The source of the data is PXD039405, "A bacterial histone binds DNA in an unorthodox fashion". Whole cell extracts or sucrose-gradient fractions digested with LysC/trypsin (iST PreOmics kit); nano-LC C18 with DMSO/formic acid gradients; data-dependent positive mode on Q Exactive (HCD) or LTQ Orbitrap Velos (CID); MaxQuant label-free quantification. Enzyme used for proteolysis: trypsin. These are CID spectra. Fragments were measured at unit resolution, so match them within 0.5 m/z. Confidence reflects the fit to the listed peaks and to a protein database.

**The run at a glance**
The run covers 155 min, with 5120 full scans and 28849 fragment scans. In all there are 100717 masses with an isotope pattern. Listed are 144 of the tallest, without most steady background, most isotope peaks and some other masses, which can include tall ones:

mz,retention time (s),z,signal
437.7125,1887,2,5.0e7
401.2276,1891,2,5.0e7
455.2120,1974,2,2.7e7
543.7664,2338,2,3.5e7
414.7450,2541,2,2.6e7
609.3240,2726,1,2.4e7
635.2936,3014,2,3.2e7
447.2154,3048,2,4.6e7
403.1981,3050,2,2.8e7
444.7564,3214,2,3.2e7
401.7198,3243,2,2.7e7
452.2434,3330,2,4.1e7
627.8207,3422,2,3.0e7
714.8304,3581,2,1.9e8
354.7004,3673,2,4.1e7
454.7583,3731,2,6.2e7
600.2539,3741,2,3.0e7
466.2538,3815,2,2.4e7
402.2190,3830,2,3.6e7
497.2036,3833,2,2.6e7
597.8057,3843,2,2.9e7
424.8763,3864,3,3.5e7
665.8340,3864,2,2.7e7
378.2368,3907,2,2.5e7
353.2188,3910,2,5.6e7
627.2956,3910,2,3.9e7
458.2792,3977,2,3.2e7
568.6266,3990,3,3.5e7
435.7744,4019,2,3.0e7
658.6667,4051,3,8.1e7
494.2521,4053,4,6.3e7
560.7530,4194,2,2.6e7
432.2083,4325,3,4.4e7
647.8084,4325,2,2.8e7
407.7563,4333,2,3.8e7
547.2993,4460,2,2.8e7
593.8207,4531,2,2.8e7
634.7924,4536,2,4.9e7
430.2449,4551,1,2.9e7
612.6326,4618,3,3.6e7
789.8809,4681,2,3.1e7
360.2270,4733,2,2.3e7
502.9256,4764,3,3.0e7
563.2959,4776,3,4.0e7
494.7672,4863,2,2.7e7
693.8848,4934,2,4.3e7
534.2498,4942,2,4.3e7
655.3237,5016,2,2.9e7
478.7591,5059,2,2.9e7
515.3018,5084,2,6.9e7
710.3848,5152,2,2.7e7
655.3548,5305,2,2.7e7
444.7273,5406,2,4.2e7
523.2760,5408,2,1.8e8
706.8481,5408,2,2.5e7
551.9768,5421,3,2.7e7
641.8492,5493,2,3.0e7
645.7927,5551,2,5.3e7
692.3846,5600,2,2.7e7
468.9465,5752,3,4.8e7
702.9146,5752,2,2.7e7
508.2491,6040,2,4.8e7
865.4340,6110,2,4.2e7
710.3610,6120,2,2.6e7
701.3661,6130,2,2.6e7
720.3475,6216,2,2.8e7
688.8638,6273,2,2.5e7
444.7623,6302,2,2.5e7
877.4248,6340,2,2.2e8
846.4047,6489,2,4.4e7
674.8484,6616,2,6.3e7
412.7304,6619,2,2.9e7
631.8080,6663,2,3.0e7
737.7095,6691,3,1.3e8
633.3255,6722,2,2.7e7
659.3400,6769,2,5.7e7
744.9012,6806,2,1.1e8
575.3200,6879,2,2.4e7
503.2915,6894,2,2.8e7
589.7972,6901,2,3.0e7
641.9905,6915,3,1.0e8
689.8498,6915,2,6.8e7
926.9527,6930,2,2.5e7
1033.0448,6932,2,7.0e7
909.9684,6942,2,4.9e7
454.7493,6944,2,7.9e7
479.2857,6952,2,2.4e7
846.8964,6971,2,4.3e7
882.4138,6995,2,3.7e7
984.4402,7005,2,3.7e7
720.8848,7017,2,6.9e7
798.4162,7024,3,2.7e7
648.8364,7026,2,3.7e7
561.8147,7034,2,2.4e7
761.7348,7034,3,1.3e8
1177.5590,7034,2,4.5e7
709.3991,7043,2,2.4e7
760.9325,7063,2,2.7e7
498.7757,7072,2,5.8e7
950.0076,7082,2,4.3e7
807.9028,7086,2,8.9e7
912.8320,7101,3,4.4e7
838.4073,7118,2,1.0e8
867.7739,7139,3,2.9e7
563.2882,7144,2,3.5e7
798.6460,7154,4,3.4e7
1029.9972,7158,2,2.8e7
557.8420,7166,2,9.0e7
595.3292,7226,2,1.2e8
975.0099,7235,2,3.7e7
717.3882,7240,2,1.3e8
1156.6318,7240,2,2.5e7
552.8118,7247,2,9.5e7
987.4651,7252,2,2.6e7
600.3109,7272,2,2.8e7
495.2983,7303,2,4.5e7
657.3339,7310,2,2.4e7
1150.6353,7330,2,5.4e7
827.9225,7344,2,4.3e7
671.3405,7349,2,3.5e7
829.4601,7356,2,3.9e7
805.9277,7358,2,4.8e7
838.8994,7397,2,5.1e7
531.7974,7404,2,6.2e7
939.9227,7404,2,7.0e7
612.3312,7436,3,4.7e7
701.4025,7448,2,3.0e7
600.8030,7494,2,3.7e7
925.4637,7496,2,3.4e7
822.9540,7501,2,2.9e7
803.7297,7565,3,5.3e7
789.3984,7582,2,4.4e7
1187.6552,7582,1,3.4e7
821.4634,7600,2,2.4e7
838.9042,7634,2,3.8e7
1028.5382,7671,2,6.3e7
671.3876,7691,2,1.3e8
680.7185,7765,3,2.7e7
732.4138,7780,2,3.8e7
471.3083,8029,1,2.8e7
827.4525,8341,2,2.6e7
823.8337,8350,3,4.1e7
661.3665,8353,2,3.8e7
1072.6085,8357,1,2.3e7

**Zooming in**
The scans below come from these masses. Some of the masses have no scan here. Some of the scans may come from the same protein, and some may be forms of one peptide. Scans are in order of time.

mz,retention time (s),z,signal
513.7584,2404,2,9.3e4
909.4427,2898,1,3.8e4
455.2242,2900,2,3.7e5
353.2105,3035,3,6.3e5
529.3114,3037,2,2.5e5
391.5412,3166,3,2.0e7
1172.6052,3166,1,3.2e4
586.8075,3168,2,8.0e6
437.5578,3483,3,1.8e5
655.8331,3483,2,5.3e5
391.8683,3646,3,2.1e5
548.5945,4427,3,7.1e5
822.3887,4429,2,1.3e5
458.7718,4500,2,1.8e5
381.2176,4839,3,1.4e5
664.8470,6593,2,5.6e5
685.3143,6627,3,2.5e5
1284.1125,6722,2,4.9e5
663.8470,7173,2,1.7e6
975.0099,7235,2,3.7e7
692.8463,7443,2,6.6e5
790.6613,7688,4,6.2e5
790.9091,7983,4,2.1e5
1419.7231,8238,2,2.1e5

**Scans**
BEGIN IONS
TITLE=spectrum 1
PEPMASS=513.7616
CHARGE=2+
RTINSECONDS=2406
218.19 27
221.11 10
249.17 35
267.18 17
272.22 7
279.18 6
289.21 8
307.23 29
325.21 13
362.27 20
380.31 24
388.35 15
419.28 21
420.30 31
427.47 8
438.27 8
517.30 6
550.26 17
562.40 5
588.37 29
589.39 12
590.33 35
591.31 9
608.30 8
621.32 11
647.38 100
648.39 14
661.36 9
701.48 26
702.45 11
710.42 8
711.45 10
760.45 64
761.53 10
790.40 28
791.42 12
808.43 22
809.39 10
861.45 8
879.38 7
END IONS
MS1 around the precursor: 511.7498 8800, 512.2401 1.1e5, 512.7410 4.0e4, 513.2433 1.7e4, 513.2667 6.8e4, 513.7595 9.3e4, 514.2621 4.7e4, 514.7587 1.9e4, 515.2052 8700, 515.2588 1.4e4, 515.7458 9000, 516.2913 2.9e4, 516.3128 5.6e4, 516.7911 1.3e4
Ranking:
1) EHLGMAVNR [99%]
Protein: DNA-binding domain-containing protein (Bd1814, Q6MM33)
Peak identities:
289.21	y2
388.35	y3
590.33	y5
647.38	y6
760.45	y7
267.18	b2
380.31	b3
272.22	y2-NH3
249.17	b2-H2O
362.27	b3-H2O
419.28	b4-H2O
550.26	b5-H2O
621.32	b6-H2O
710.42	a7
591.31	y5 isotope
648.39	y6 isotope
761.53	y7 isotope

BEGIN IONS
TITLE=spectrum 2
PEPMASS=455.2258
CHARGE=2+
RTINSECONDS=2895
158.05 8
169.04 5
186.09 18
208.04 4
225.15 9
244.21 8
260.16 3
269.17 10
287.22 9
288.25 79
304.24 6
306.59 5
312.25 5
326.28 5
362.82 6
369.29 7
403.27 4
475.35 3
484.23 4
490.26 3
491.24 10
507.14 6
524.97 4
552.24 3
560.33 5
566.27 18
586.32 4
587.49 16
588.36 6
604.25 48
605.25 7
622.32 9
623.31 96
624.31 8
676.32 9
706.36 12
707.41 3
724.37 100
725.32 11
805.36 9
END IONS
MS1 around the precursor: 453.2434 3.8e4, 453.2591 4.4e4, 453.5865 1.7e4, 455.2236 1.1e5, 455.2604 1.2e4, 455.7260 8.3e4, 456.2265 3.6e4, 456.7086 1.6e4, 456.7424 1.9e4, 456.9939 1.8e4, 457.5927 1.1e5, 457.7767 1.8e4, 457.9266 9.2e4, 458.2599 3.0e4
Ranking:
1) NATGYDLR [99%]
Protein: Oxidoreductase (Bd2890, Q6MJ93)
Peak identities:
288.25	y2
403.27	y3
566.27	y4
623.31	y5
312.25	y5++
724.37	y6
362.82	y6++
186.09	b2
287.22	b3
507.14	b5
622.32	b6
706.36	y6-H2O
169.04	b2-NH3
269.17	b3-H2O
326.28	b4-H2O
490.26	b5-NH3
604.25	b6-H2O
624.31	y5 isotope
725.32	y6 isotope

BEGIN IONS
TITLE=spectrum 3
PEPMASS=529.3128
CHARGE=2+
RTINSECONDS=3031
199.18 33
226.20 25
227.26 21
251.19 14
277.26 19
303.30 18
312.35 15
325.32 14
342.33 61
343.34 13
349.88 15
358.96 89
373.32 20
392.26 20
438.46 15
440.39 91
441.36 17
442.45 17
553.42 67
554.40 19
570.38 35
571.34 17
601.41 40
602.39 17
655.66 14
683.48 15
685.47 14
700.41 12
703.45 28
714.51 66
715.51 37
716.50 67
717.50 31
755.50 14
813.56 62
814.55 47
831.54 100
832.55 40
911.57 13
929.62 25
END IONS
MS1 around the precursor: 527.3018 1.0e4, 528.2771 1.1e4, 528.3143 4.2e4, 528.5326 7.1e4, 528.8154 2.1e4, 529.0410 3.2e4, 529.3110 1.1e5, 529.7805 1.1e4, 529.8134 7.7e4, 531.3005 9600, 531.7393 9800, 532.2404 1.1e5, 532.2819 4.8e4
Ranking:
1) LLDYLHRK [99%]
Protein: Small ribosomal subunit protein uS15 (rpsO, Q6MMS3)
Peak identities:
303.30	y2
440.39	y3
553.42	y4
277.26	y4++
716.50	y5
358.96	y5++
831.54	y6
227.26	b2
342.33	b3
755.50	b6
911.57	b7
199.18	a2
441.36	y3 isotope
554.40	y4 isotope
717.50	y5 isotope
832.55	y6 isotope

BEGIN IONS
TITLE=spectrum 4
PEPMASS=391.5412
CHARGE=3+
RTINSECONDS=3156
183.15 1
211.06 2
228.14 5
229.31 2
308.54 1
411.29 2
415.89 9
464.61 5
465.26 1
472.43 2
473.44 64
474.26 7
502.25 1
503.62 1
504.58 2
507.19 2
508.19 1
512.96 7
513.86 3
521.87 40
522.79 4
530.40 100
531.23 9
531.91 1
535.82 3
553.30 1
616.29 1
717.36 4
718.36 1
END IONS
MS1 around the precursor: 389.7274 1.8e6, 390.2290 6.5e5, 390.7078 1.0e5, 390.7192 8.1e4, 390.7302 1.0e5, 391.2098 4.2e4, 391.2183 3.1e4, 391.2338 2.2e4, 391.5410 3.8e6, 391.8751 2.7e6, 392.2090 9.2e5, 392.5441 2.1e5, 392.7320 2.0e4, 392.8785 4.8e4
Ranking:
1) INDLTNHFAK [99%]
Protein: Small ribosomal subunit protein uS15 (rpsO, Q6MMS3)
Peak identities:
717.36	y6
415.89	y7++
473.44	y8++
530.40	y9++
228.14	b2
718.36	y6 isotope

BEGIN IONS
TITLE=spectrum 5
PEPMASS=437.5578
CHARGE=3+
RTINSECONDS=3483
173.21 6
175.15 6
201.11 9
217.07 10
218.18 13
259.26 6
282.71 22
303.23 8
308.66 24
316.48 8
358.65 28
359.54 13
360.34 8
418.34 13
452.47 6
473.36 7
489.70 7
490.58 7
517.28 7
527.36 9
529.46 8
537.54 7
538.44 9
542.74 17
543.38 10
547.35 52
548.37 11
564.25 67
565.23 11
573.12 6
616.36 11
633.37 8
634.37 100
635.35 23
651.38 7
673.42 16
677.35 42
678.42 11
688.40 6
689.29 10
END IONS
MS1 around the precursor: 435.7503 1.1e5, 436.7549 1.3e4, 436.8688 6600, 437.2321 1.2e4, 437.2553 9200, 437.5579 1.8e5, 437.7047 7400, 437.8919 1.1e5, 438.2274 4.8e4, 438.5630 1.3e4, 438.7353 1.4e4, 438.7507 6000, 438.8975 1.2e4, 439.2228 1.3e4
Ranking:
1) YREDISESLAK [99%]
Protein: Oxidoreductase (Bd2890, Q6MJ93)
Peak identities:
218.18	y2
418.34	y4
634.37	y6
564.25	b4
282.71	b4++
677.35	b5
201.11	y2-NH3
616.36	y6-H2O
308.66	y6-H2O++
303.23	b2-NH3
538.44	b9-H2O++
547.35	y5 or b9++
565.23	b4 isotope
635.35	y6 isotope
678.42	b5 isotope

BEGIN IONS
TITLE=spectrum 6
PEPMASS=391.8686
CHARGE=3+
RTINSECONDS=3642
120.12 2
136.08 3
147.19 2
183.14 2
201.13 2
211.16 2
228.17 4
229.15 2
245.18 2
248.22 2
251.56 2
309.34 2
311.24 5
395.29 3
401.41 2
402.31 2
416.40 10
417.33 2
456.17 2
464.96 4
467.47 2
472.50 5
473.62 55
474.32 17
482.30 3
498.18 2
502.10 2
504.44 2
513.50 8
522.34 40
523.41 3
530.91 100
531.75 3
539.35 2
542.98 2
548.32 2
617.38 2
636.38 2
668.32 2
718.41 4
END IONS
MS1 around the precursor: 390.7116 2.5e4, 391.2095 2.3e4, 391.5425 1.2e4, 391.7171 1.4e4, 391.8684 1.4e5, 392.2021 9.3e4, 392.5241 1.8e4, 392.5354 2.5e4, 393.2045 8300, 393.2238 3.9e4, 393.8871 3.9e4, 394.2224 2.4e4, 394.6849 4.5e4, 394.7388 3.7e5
Ranking:
1) INDLTN[Deamidated]HFAK [99%]
Protein: Small ribosomal subunit protein uS15 (rpsO, Q6MMS3)
Peak identities:
147.19	y1
183.14	y3++
617.38	y5
718.41	y6
416.40	y7++
473.62	y8++
530.91	y9++
228.17	b2
211.16	b2-NH3
539.35	b5-H2O

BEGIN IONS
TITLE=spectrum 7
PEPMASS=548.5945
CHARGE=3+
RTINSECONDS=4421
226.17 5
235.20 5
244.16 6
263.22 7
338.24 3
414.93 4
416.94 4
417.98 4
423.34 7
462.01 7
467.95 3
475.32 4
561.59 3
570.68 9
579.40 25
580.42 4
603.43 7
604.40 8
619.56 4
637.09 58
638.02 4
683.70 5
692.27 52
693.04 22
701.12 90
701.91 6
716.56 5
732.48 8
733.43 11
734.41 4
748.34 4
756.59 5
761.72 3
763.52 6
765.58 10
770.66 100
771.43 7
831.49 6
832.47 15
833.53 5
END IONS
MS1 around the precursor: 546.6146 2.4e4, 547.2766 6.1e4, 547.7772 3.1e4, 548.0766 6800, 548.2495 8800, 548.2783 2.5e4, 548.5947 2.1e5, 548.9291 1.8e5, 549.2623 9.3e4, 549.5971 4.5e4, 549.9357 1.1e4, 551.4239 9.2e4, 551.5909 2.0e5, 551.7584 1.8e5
Ranking:
1) NEQDQEHALGVFEK [99%]
Protein: Oxidoreductase (Bd2890, Q6MJ93)
Peak identities:
423.34	y3
579.40	y5
763.52	y7
637.09	y11++
701.12	y12++
765.58	y13++
244.16	b2
226.17	b2-H2O
570.68	y10-H2O++ or y10-NH3++
580.42	y5 isotope

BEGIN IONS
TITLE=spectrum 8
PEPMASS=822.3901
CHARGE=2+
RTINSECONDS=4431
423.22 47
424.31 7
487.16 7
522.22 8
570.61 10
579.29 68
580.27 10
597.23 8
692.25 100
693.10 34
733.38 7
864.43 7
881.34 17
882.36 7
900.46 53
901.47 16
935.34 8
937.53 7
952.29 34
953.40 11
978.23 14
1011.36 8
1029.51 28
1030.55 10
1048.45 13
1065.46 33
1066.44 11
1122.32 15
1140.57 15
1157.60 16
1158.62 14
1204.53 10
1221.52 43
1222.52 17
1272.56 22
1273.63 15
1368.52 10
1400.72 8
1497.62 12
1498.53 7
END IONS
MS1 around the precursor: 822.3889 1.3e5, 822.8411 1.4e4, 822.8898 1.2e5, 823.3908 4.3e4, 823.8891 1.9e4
Ranking:
1) NEQDQEHALGVFEK [99%]
Protein: Oxidoreductase (Bd2890, Q6MJ93)
Peak identities:
423.22	y3
522.22	y4
579.29	y5
692.25	y6
900.46	y8
1029.51	y9
1157.60	y10
1272.56	y11
1400.72	y12
487.16	b4
881.34	b7
952.29	b8
1065.46	b9
1122.32	b10
1221.52	b11
1368.52	b12
1497.62	b13
1011.36	y9-H2O
1140.57	y10-NH3
597.23	b5-H2O
864.43	b7-NH3
935.34	b8-NH3
1048.45	b9-NH3
1204.53	b11-NH3
424.31	y3 isotope
580.27	y5 isotope
693.10	y6 isotope
901.47	y8 isotope
953.40	b8 isotope
1030.55	y9 isotope
1066.44	b9 isotope
1158.62	y10 isotope
1222.52	b11 isotope
1273.63	y11 isotope
1498.53	b13 isotope

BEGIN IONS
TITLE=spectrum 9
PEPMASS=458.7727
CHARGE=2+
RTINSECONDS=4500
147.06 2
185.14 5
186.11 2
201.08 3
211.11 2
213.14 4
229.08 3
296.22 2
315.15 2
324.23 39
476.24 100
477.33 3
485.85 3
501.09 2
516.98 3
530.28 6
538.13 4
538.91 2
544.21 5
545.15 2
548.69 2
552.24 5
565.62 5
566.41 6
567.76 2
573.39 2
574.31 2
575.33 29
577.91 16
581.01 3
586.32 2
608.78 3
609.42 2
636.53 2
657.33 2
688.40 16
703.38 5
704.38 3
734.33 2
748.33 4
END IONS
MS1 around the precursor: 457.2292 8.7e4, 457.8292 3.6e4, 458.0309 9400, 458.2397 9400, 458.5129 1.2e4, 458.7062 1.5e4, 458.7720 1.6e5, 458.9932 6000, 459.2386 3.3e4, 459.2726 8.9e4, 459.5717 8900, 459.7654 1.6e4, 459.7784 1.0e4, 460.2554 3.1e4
Ranking:
1) EVLVESLK [85%]
2) another sequence or form [15%]
Protein: Uncharacterized protein (Bd1106, Q6MNX2)
Peak identities:
147.06	y1
476.24	y4
575.33	y5
688.40	y6
229.08	b2
657.33	b6
324.23	b3-H2O
552.24	b5-H2O
201.08	a2
477.33	y4 isotope

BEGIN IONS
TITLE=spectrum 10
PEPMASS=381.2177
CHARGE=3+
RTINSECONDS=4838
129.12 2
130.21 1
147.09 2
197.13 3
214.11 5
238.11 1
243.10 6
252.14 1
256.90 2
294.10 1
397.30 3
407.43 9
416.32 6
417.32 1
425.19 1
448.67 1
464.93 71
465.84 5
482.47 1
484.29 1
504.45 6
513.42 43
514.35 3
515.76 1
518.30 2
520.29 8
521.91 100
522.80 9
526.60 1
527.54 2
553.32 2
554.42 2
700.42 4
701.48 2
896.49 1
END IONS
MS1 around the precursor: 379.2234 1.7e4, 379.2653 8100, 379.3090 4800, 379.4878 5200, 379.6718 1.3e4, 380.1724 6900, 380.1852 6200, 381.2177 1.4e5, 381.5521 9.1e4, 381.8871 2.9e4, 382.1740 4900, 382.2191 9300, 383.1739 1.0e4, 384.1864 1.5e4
Ranking:
1) VNDLFHVAVK [99%]
Protein: Uncharacterized protein (Bd1106, Q6MNX2)
Peak identities:
147.09	y1
416.32	y4
553.32	y5
700.42	y6
407.43	y7++
464.93	y8++
521.91	y9++
214.11	b2
896.49	b8
129.12	y1-H2O
197.13	b2-NH3
417.32	y4 isotope
701.48	y6 isotope

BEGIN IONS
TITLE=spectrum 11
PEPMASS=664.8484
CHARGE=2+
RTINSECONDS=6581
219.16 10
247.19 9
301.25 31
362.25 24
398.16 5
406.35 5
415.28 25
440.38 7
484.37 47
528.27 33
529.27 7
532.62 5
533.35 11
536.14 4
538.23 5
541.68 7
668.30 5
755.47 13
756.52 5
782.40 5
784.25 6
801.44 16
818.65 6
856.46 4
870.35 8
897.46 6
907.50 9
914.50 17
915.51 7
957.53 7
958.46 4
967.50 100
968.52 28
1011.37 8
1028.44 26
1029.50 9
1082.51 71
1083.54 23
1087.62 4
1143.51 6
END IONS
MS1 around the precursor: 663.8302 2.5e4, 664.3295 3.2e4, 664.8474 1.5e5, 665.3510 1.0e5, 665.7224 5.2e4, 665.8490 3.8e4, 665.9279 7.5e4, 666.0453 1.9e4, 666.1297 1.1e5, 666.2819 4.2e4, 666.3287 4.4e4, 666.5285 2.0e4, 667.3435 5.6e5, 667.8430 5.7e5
Ranking:
1) VFDPDNIINPGK [99%]
Protein: Oxidoreductase (Bd2890, Q6MJ93)
Peak identities:
301.25	y3
415.28	y4
528.27	y5
755.47	y7
870.35	y8
967.50	y9
484.37	y9++
1082.51	y10
247.19	b2
362.25	b3
801.44	b7
914.50	b8
1028.44	b9
398.16	y4-NH3
784.25	b7-NH3
897.46	b8-NH3
219.16	a2
529.27	y5 isotope
756.52	y7 isotope
915.51	b8 isotope
968.52	y9 isotope
1029.50	b9 isotope
1083.54	y10 isotope

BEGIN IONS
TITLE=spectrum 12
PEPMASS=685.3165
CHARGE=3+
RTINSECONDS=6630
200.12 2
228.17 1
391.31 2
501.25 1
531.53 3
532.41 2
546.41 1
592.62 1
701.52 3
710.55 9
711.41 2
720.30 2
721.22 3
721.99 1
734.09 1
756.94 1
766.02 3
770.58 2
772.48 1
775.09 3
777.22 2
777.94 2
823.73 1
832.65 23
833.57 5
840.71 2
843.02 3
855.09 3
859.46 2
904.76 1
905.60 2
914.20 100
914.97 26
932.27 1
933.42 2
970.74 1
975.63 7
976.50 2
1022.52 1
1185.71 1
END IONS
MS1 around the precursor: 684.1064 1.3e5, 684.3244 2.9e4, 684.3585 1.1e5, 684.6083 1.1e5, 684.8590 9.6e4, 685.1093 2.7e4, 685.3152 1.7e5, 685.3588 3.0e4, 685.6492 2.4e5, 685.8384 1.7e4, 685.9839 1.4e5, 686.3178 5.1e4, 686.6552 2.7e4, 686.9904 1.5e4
Ranking:
1) NLYDEPHYYSALSYYR [99%]
Protein: Uncharacterized protein (pilF, Q6MGU2)
Peak identities:
1022.52	y8
710.55	y11++
775.09	y12++
832.65	y13++
914.20	y14++
391.31	b3
766.02	y12-H2O++

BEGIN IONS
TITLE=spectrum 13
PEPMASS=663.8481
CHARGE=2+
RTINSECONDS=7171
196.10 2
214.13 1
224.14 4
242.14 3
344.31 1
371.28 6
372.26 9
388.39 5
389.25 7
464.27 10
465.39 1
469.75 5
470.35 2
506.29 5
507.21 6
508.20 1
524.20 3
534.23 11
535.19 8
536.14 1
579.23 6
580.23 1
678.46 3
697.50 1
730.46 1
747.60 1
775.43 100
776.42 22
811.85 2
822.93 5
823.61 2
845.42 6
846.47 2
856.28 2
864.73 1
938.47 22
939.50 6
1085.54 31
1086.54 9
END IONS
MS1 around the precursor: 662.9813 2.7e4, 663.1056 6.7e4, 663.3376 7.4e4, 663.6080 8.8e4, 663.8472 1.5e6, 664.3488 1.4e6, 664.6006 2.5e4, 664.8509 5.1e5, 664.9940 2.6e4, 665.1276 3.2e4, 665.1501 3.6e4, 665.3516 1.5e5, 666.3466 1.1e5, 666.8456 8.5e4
Ranking:
1) QLFYPVDFAAR [99%]
Protein: Oxidoreductase (Bd2890, Q6MJ93)
Peak identities:
464.27	y4
579.23	y5
678.46	y6
775.43	y7
388.39	y7++
938.47	y8
469.75	y8++
1085.54	y9
242.14	b2
389.25	b3
224.14	b2-H2O
371.28	b3-H2O
372.26	b3-NH3
845.42	b7-H2O
214.13	a2
524.20	a4
534.23	b4-H2O or y9-H2O++
465.39	y4 isotope
580.23	y5 isotope
776.42	y7 isotope
939.50	y8 isotope
1086.54	y9 isotope

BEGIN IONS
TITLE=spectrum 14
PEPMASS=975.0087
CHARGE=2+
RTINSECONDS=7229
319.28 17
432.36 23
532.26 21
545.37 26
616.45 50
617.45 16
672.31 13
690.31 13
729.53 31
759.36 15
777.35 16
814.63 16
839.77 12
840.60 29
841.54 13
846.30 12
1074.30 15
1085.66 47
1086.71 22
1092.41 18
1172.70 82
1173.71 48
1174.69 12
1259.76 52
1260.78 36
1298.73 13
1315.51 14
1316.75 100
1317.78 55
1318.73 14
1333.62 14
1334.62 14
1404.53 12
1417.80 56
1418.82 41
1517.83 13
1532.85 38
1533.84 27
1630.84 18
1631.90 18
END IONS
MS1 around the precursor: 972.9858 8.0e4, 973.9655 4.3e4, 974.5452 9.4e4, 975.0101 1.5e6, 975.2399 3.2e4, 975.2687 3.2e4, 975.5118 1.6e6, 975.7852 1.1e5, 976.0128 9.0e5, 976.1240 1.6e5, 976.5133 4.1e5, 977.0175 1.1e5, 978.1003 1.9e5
Ranking:
1) TSDLDTGSSEVQIALLTAK [99%]
Protein: Small ribosomal subunit protein uS15 (rpsO, Q6MMS3)
Peak identities:
319.28	y3
432.36	y4
545.37	y5
616.45	y6
729.53	y7
1085.66	y10
1172.70	y11
1259.76	y12
1316.75	y13
1417.80	y14
1532.85	y15
532.26	b5
690.31	b7
777.35	b8
1092.41	b11
1333.62	b13
1404.53	b14
1517.83	b15
1630.84	b16
840.60	y8-NH3
1298.73	y13-H2O
814.63	y16-H2O++
672.31	b7-H2O
759.36	b8-H2O
846.30	b9-H2O
617.45	y6 isotope
841.54	y8-NH3 isotope
1086.71	y10 isotope
1173.71	y11 isotope
1260.78	y12 isotope
1317.78	y13 isotope
1334.62	b13 isotope
1418.82	y14 isotope
1533.84	y15 isotope
1631.90	b16 isotope

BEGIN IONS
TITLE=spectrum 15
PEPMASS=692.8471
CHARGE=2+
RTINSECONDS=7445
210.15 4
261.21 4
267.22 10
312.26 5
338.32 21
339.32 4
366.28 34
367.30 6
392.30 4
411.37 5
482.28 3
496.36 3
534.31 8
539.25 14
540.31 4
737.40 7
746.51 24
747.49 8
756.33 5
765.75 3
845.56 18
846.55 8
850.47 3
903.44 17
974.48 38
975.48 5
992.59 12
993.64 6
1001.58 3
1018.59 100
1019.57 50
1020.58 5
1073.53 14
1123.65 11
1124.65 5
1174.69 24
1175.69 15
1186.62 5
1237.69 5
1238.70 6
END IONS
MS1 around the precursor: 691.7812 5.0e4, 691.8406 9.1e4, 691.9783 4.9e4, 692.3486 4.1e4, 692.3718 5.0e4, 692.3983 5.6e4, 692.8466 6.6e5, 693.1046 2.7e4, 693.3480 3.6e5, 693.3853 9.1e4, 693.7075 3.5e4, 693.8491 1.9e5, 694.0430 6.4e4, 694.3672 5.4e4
Ranking:
1) TPLVAFEMFSDK [99%]
Protein: Oxidoreductase (Bd2890, Q6MJ93)
Peak identities:
496.36	y4
756.33	y6
903.44	y7
974.48	y8
1073.53	y9
1186.62	y10
312.26	b3
411.37	b4
482.28	b5
1123.65	b10
1238.70	b11
1018.59	b9-H2O
975.48	y8 isotope
1019.57	b9-H2O isotope
1124.65	b10 isotope

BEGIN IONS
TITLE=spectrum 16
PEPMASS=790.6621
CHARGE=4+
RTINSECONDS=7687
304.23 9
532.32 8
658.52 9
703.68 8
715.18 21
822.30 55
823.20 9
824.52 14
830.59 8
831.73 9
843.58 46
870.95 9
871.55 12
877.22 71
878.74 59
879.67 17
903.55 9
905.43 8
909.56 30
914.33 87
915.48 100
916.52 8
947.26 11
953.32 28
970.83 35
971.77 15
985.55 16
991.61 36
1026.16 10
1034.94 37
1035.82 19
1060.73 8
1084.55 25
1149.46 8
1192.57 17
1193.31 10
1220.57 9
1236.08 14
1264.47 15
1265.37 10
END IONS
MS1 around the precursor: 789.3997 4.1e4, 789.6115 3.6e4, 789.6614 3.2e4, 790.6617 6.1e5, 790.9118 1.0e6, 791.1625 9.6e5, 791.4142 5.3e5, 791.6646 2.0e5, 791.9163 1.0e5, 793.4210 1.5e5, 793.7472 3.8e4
Ranking:
1) TSDLDTGSSEVQIALLTAK[Carbamidomethyl]INDLTNHFAK [45%]
2) TSDLDTGSSEVQIALLTAKINDLTNH[Carbamidomethyl]FAK [15%]
3) TSDLDTGSSEVQIALLTAKIND[Carbamidomethyl]LTNHFAK [5%]
4) another sequence or form [35%]
Protein: Small ribosomal subunit protein uS15 (rpsO, Q6MMS3), if the peptide is right
Peak identities (first sequence):
830.59	y7
715.18	y12++
822.30	y14++
878.74	y15++
914.33	y16++
970.83	y17++
1034.94	y18++
1084.55	y19++
1236.08	y22++
1264.47	y23++
843.58	y23+++
877.22	y24+++
915.48	y25+++
991.61	y27+++
304.23	b3
532.32	b5
1220.57	b12
1192.57	y21++ or a12

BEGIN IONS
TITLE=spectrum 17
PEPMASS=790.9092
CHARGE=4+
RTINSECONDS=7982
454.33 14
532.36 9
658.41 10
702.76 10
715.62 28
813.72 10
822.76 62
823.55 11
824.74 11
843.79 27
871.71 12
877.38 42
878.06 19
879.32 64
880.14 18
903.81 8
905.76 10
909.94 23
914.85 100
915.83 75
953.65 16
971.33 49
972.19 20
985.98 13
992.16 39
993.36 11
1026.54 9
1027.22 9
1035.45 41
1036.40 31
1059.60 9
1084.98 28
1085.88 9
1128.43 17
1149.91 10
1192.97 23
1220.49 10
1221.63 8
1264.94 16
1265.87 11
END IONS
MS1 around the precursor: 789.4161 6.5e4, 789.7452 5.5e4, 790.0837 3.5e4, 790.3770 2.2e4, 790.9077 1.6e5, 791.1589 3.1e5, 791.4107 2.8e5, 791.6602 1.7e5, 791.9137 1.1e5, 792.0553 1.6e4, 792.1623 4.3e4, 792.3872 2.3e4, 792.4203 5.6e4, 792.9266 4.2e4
Ranking:
1) TSDLDTGSSEVQIALLTAK[Carboxymethyl]INDLTNHFAK [60%]
2) another sequence or form [40%]
Protein: Small ribosomal subunit protein uS15 (rpsO, Q6MMS3), if the peptide is right
Peak identities:
1059.60	y9
715.62	y12++
822.76	y14++
879.32	y15++
914.85	y16++
971.33	y17++
1035.45	y18++
1084.98	y19++
1192.97	y21++
824.74	y22+++
1264.94	y23++
843.79	y23+++
877.38	y24+++
532.36	b5
1220.49	b12
702.76	b14++
1221.63	b12 isotope

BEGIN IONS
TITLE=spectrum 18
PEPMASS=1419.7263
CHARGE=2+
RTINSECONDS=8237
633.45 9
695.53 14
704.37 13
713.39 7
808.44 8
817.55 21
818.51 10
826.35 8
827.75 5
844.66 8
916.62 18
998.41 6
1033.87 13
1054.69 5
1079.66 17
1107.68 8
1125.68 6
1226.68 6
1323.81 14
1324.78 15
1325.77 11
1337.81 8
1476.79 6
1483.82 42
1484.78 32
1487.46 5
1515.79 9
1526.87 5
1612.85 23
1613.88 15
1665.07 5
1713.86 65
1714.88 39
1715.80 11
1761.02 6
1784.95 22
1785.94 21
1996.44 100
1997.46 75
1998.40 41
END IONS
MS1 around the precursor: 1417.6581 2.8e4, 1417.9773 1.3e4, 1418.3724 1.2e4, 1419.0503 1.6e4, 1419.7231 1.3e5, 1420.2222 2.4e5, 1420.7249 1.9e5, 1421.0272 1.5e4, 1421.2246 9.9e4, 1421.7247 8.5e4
Ranking:
1) VLDSTGLSAPLATEC[Carbamidomethyl]PFYVLAEVETR [99%]
Protein: Oxidoreductase (Bd2890, Q6MJ93)
Peak identities:
633.45	y5
704.37	y6
817.55	y7
916.62	y8
1079.66	y9
1323.81	y11
1483.82	y12
1713.86	y14
1784.95	y15
998.41	y17++
1033.87	y18++
844.66	b9
1054.69	b11
1125.68	b12
1515.79	b15
1107.68	b12-H2O
1337.81	b14-H2O
1612.85	y13 or b16
818.51	y7 isotope
1484.78	y12 isotope
1714.88	y14 isotope
1785.94	y15 isotope

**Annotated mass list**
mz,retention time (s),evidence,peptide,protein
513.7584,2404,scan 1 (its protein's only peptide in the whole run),EHLGMAVNR,DNA-binding domain-containing protein (Q6MM33) (rests on one peptide)
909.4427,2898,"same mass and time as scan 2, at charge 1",NATGYDLR,Oxidoreductase (Q6MJ93)
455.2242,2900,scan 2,NATGYDLR,Oxidoreductase (Q6MJ93)
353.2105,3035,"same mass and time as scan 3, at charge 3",LLDYLHRK,rpsO
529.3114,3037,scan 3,LLDYLHRK,rpsO
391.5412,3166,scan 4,INDLTNHFAK,rpsO
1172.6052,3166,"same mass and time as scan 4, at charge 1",INDLTNHFAK,rpsO
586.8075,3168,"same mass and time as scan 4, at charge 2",INDLTNHFAK,rpsO
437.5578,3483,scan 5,YREDISESLAK,Oxidoreductase (Q6MJ93)
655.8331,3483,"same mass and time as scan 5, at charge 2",YREDISESLAK,Oxidoreductase (Q6MJ93)
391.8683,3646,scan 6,INDLTN[Deamidated]HFAK,rpsO
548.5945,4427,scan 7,NEQDQEHALGVFEK,Oxidoreductase (Q6MJ93)
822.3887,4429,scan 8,NEQDQEHALGVFEK,Oxidoreductase (Q6MJ93)
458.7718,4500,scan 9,EVLVESLK,Uncharacterized protein (Q6MNX2)
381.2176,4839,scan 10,VNDLFHVAVK,Uncharacterized protein (Q6MNX2)
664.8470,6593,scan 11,VFDPDNIINPGK,Oxidoreductase (Q6MJ93)
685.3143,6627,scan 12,NLYDEPHYYSALSYYR,pilF
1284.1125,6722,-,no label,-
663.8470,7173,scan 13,QLFYPVDFAAR,Oxidoreductase (Q6MJ93)
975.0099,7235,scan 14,TSDLDTGSSEVQIALLTAK,rpsO
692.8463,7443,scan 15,TPLVAFEMFSDK,Oxidoreductase (Q6MJ93)
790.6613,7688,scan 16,TSDLDTGSSEVQIALLTAK[Carbamidomethyl]INDLTNHFAK (only a guess),"rpsO, if the peptide is right"
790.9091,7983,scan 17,TSDLDTGSSEVQIALLTAK[Carboxymethyl]INDLTNHFAK (uncertain),"rpsO, if the peptide is right"
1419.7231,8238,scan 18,VLDSTGLSAPLATEC[Carbamidomethyl]PFYVLAEVETR,Oxidoreductase (Q6MJ93)

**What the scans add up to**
- Scans 2, 5, 7, 8, 11, 13, 15 and 18: 7 peptides of Oxidoreductase (Bd2890, Q6MJ93). These scans cover residues 125-135, 185-192, 243-254, 259-298, 323-333 and 448-459 of its 461 residues.
- Scans 3, 4, 6 and 14: 3 peptides of Small ribosomal subunit protein uS15 (rpsO, Q6MMS3). These scans cover residues 17-45 and 66-73 of its 89 residues. Scans 16 and 17 may belong here too.
- Scans 9 and 10: 2 peptides of Uncharacterized protein (Bd1106, Q6MNX2). These scans cover residues 36-43 and 176-185 of its 205 residues.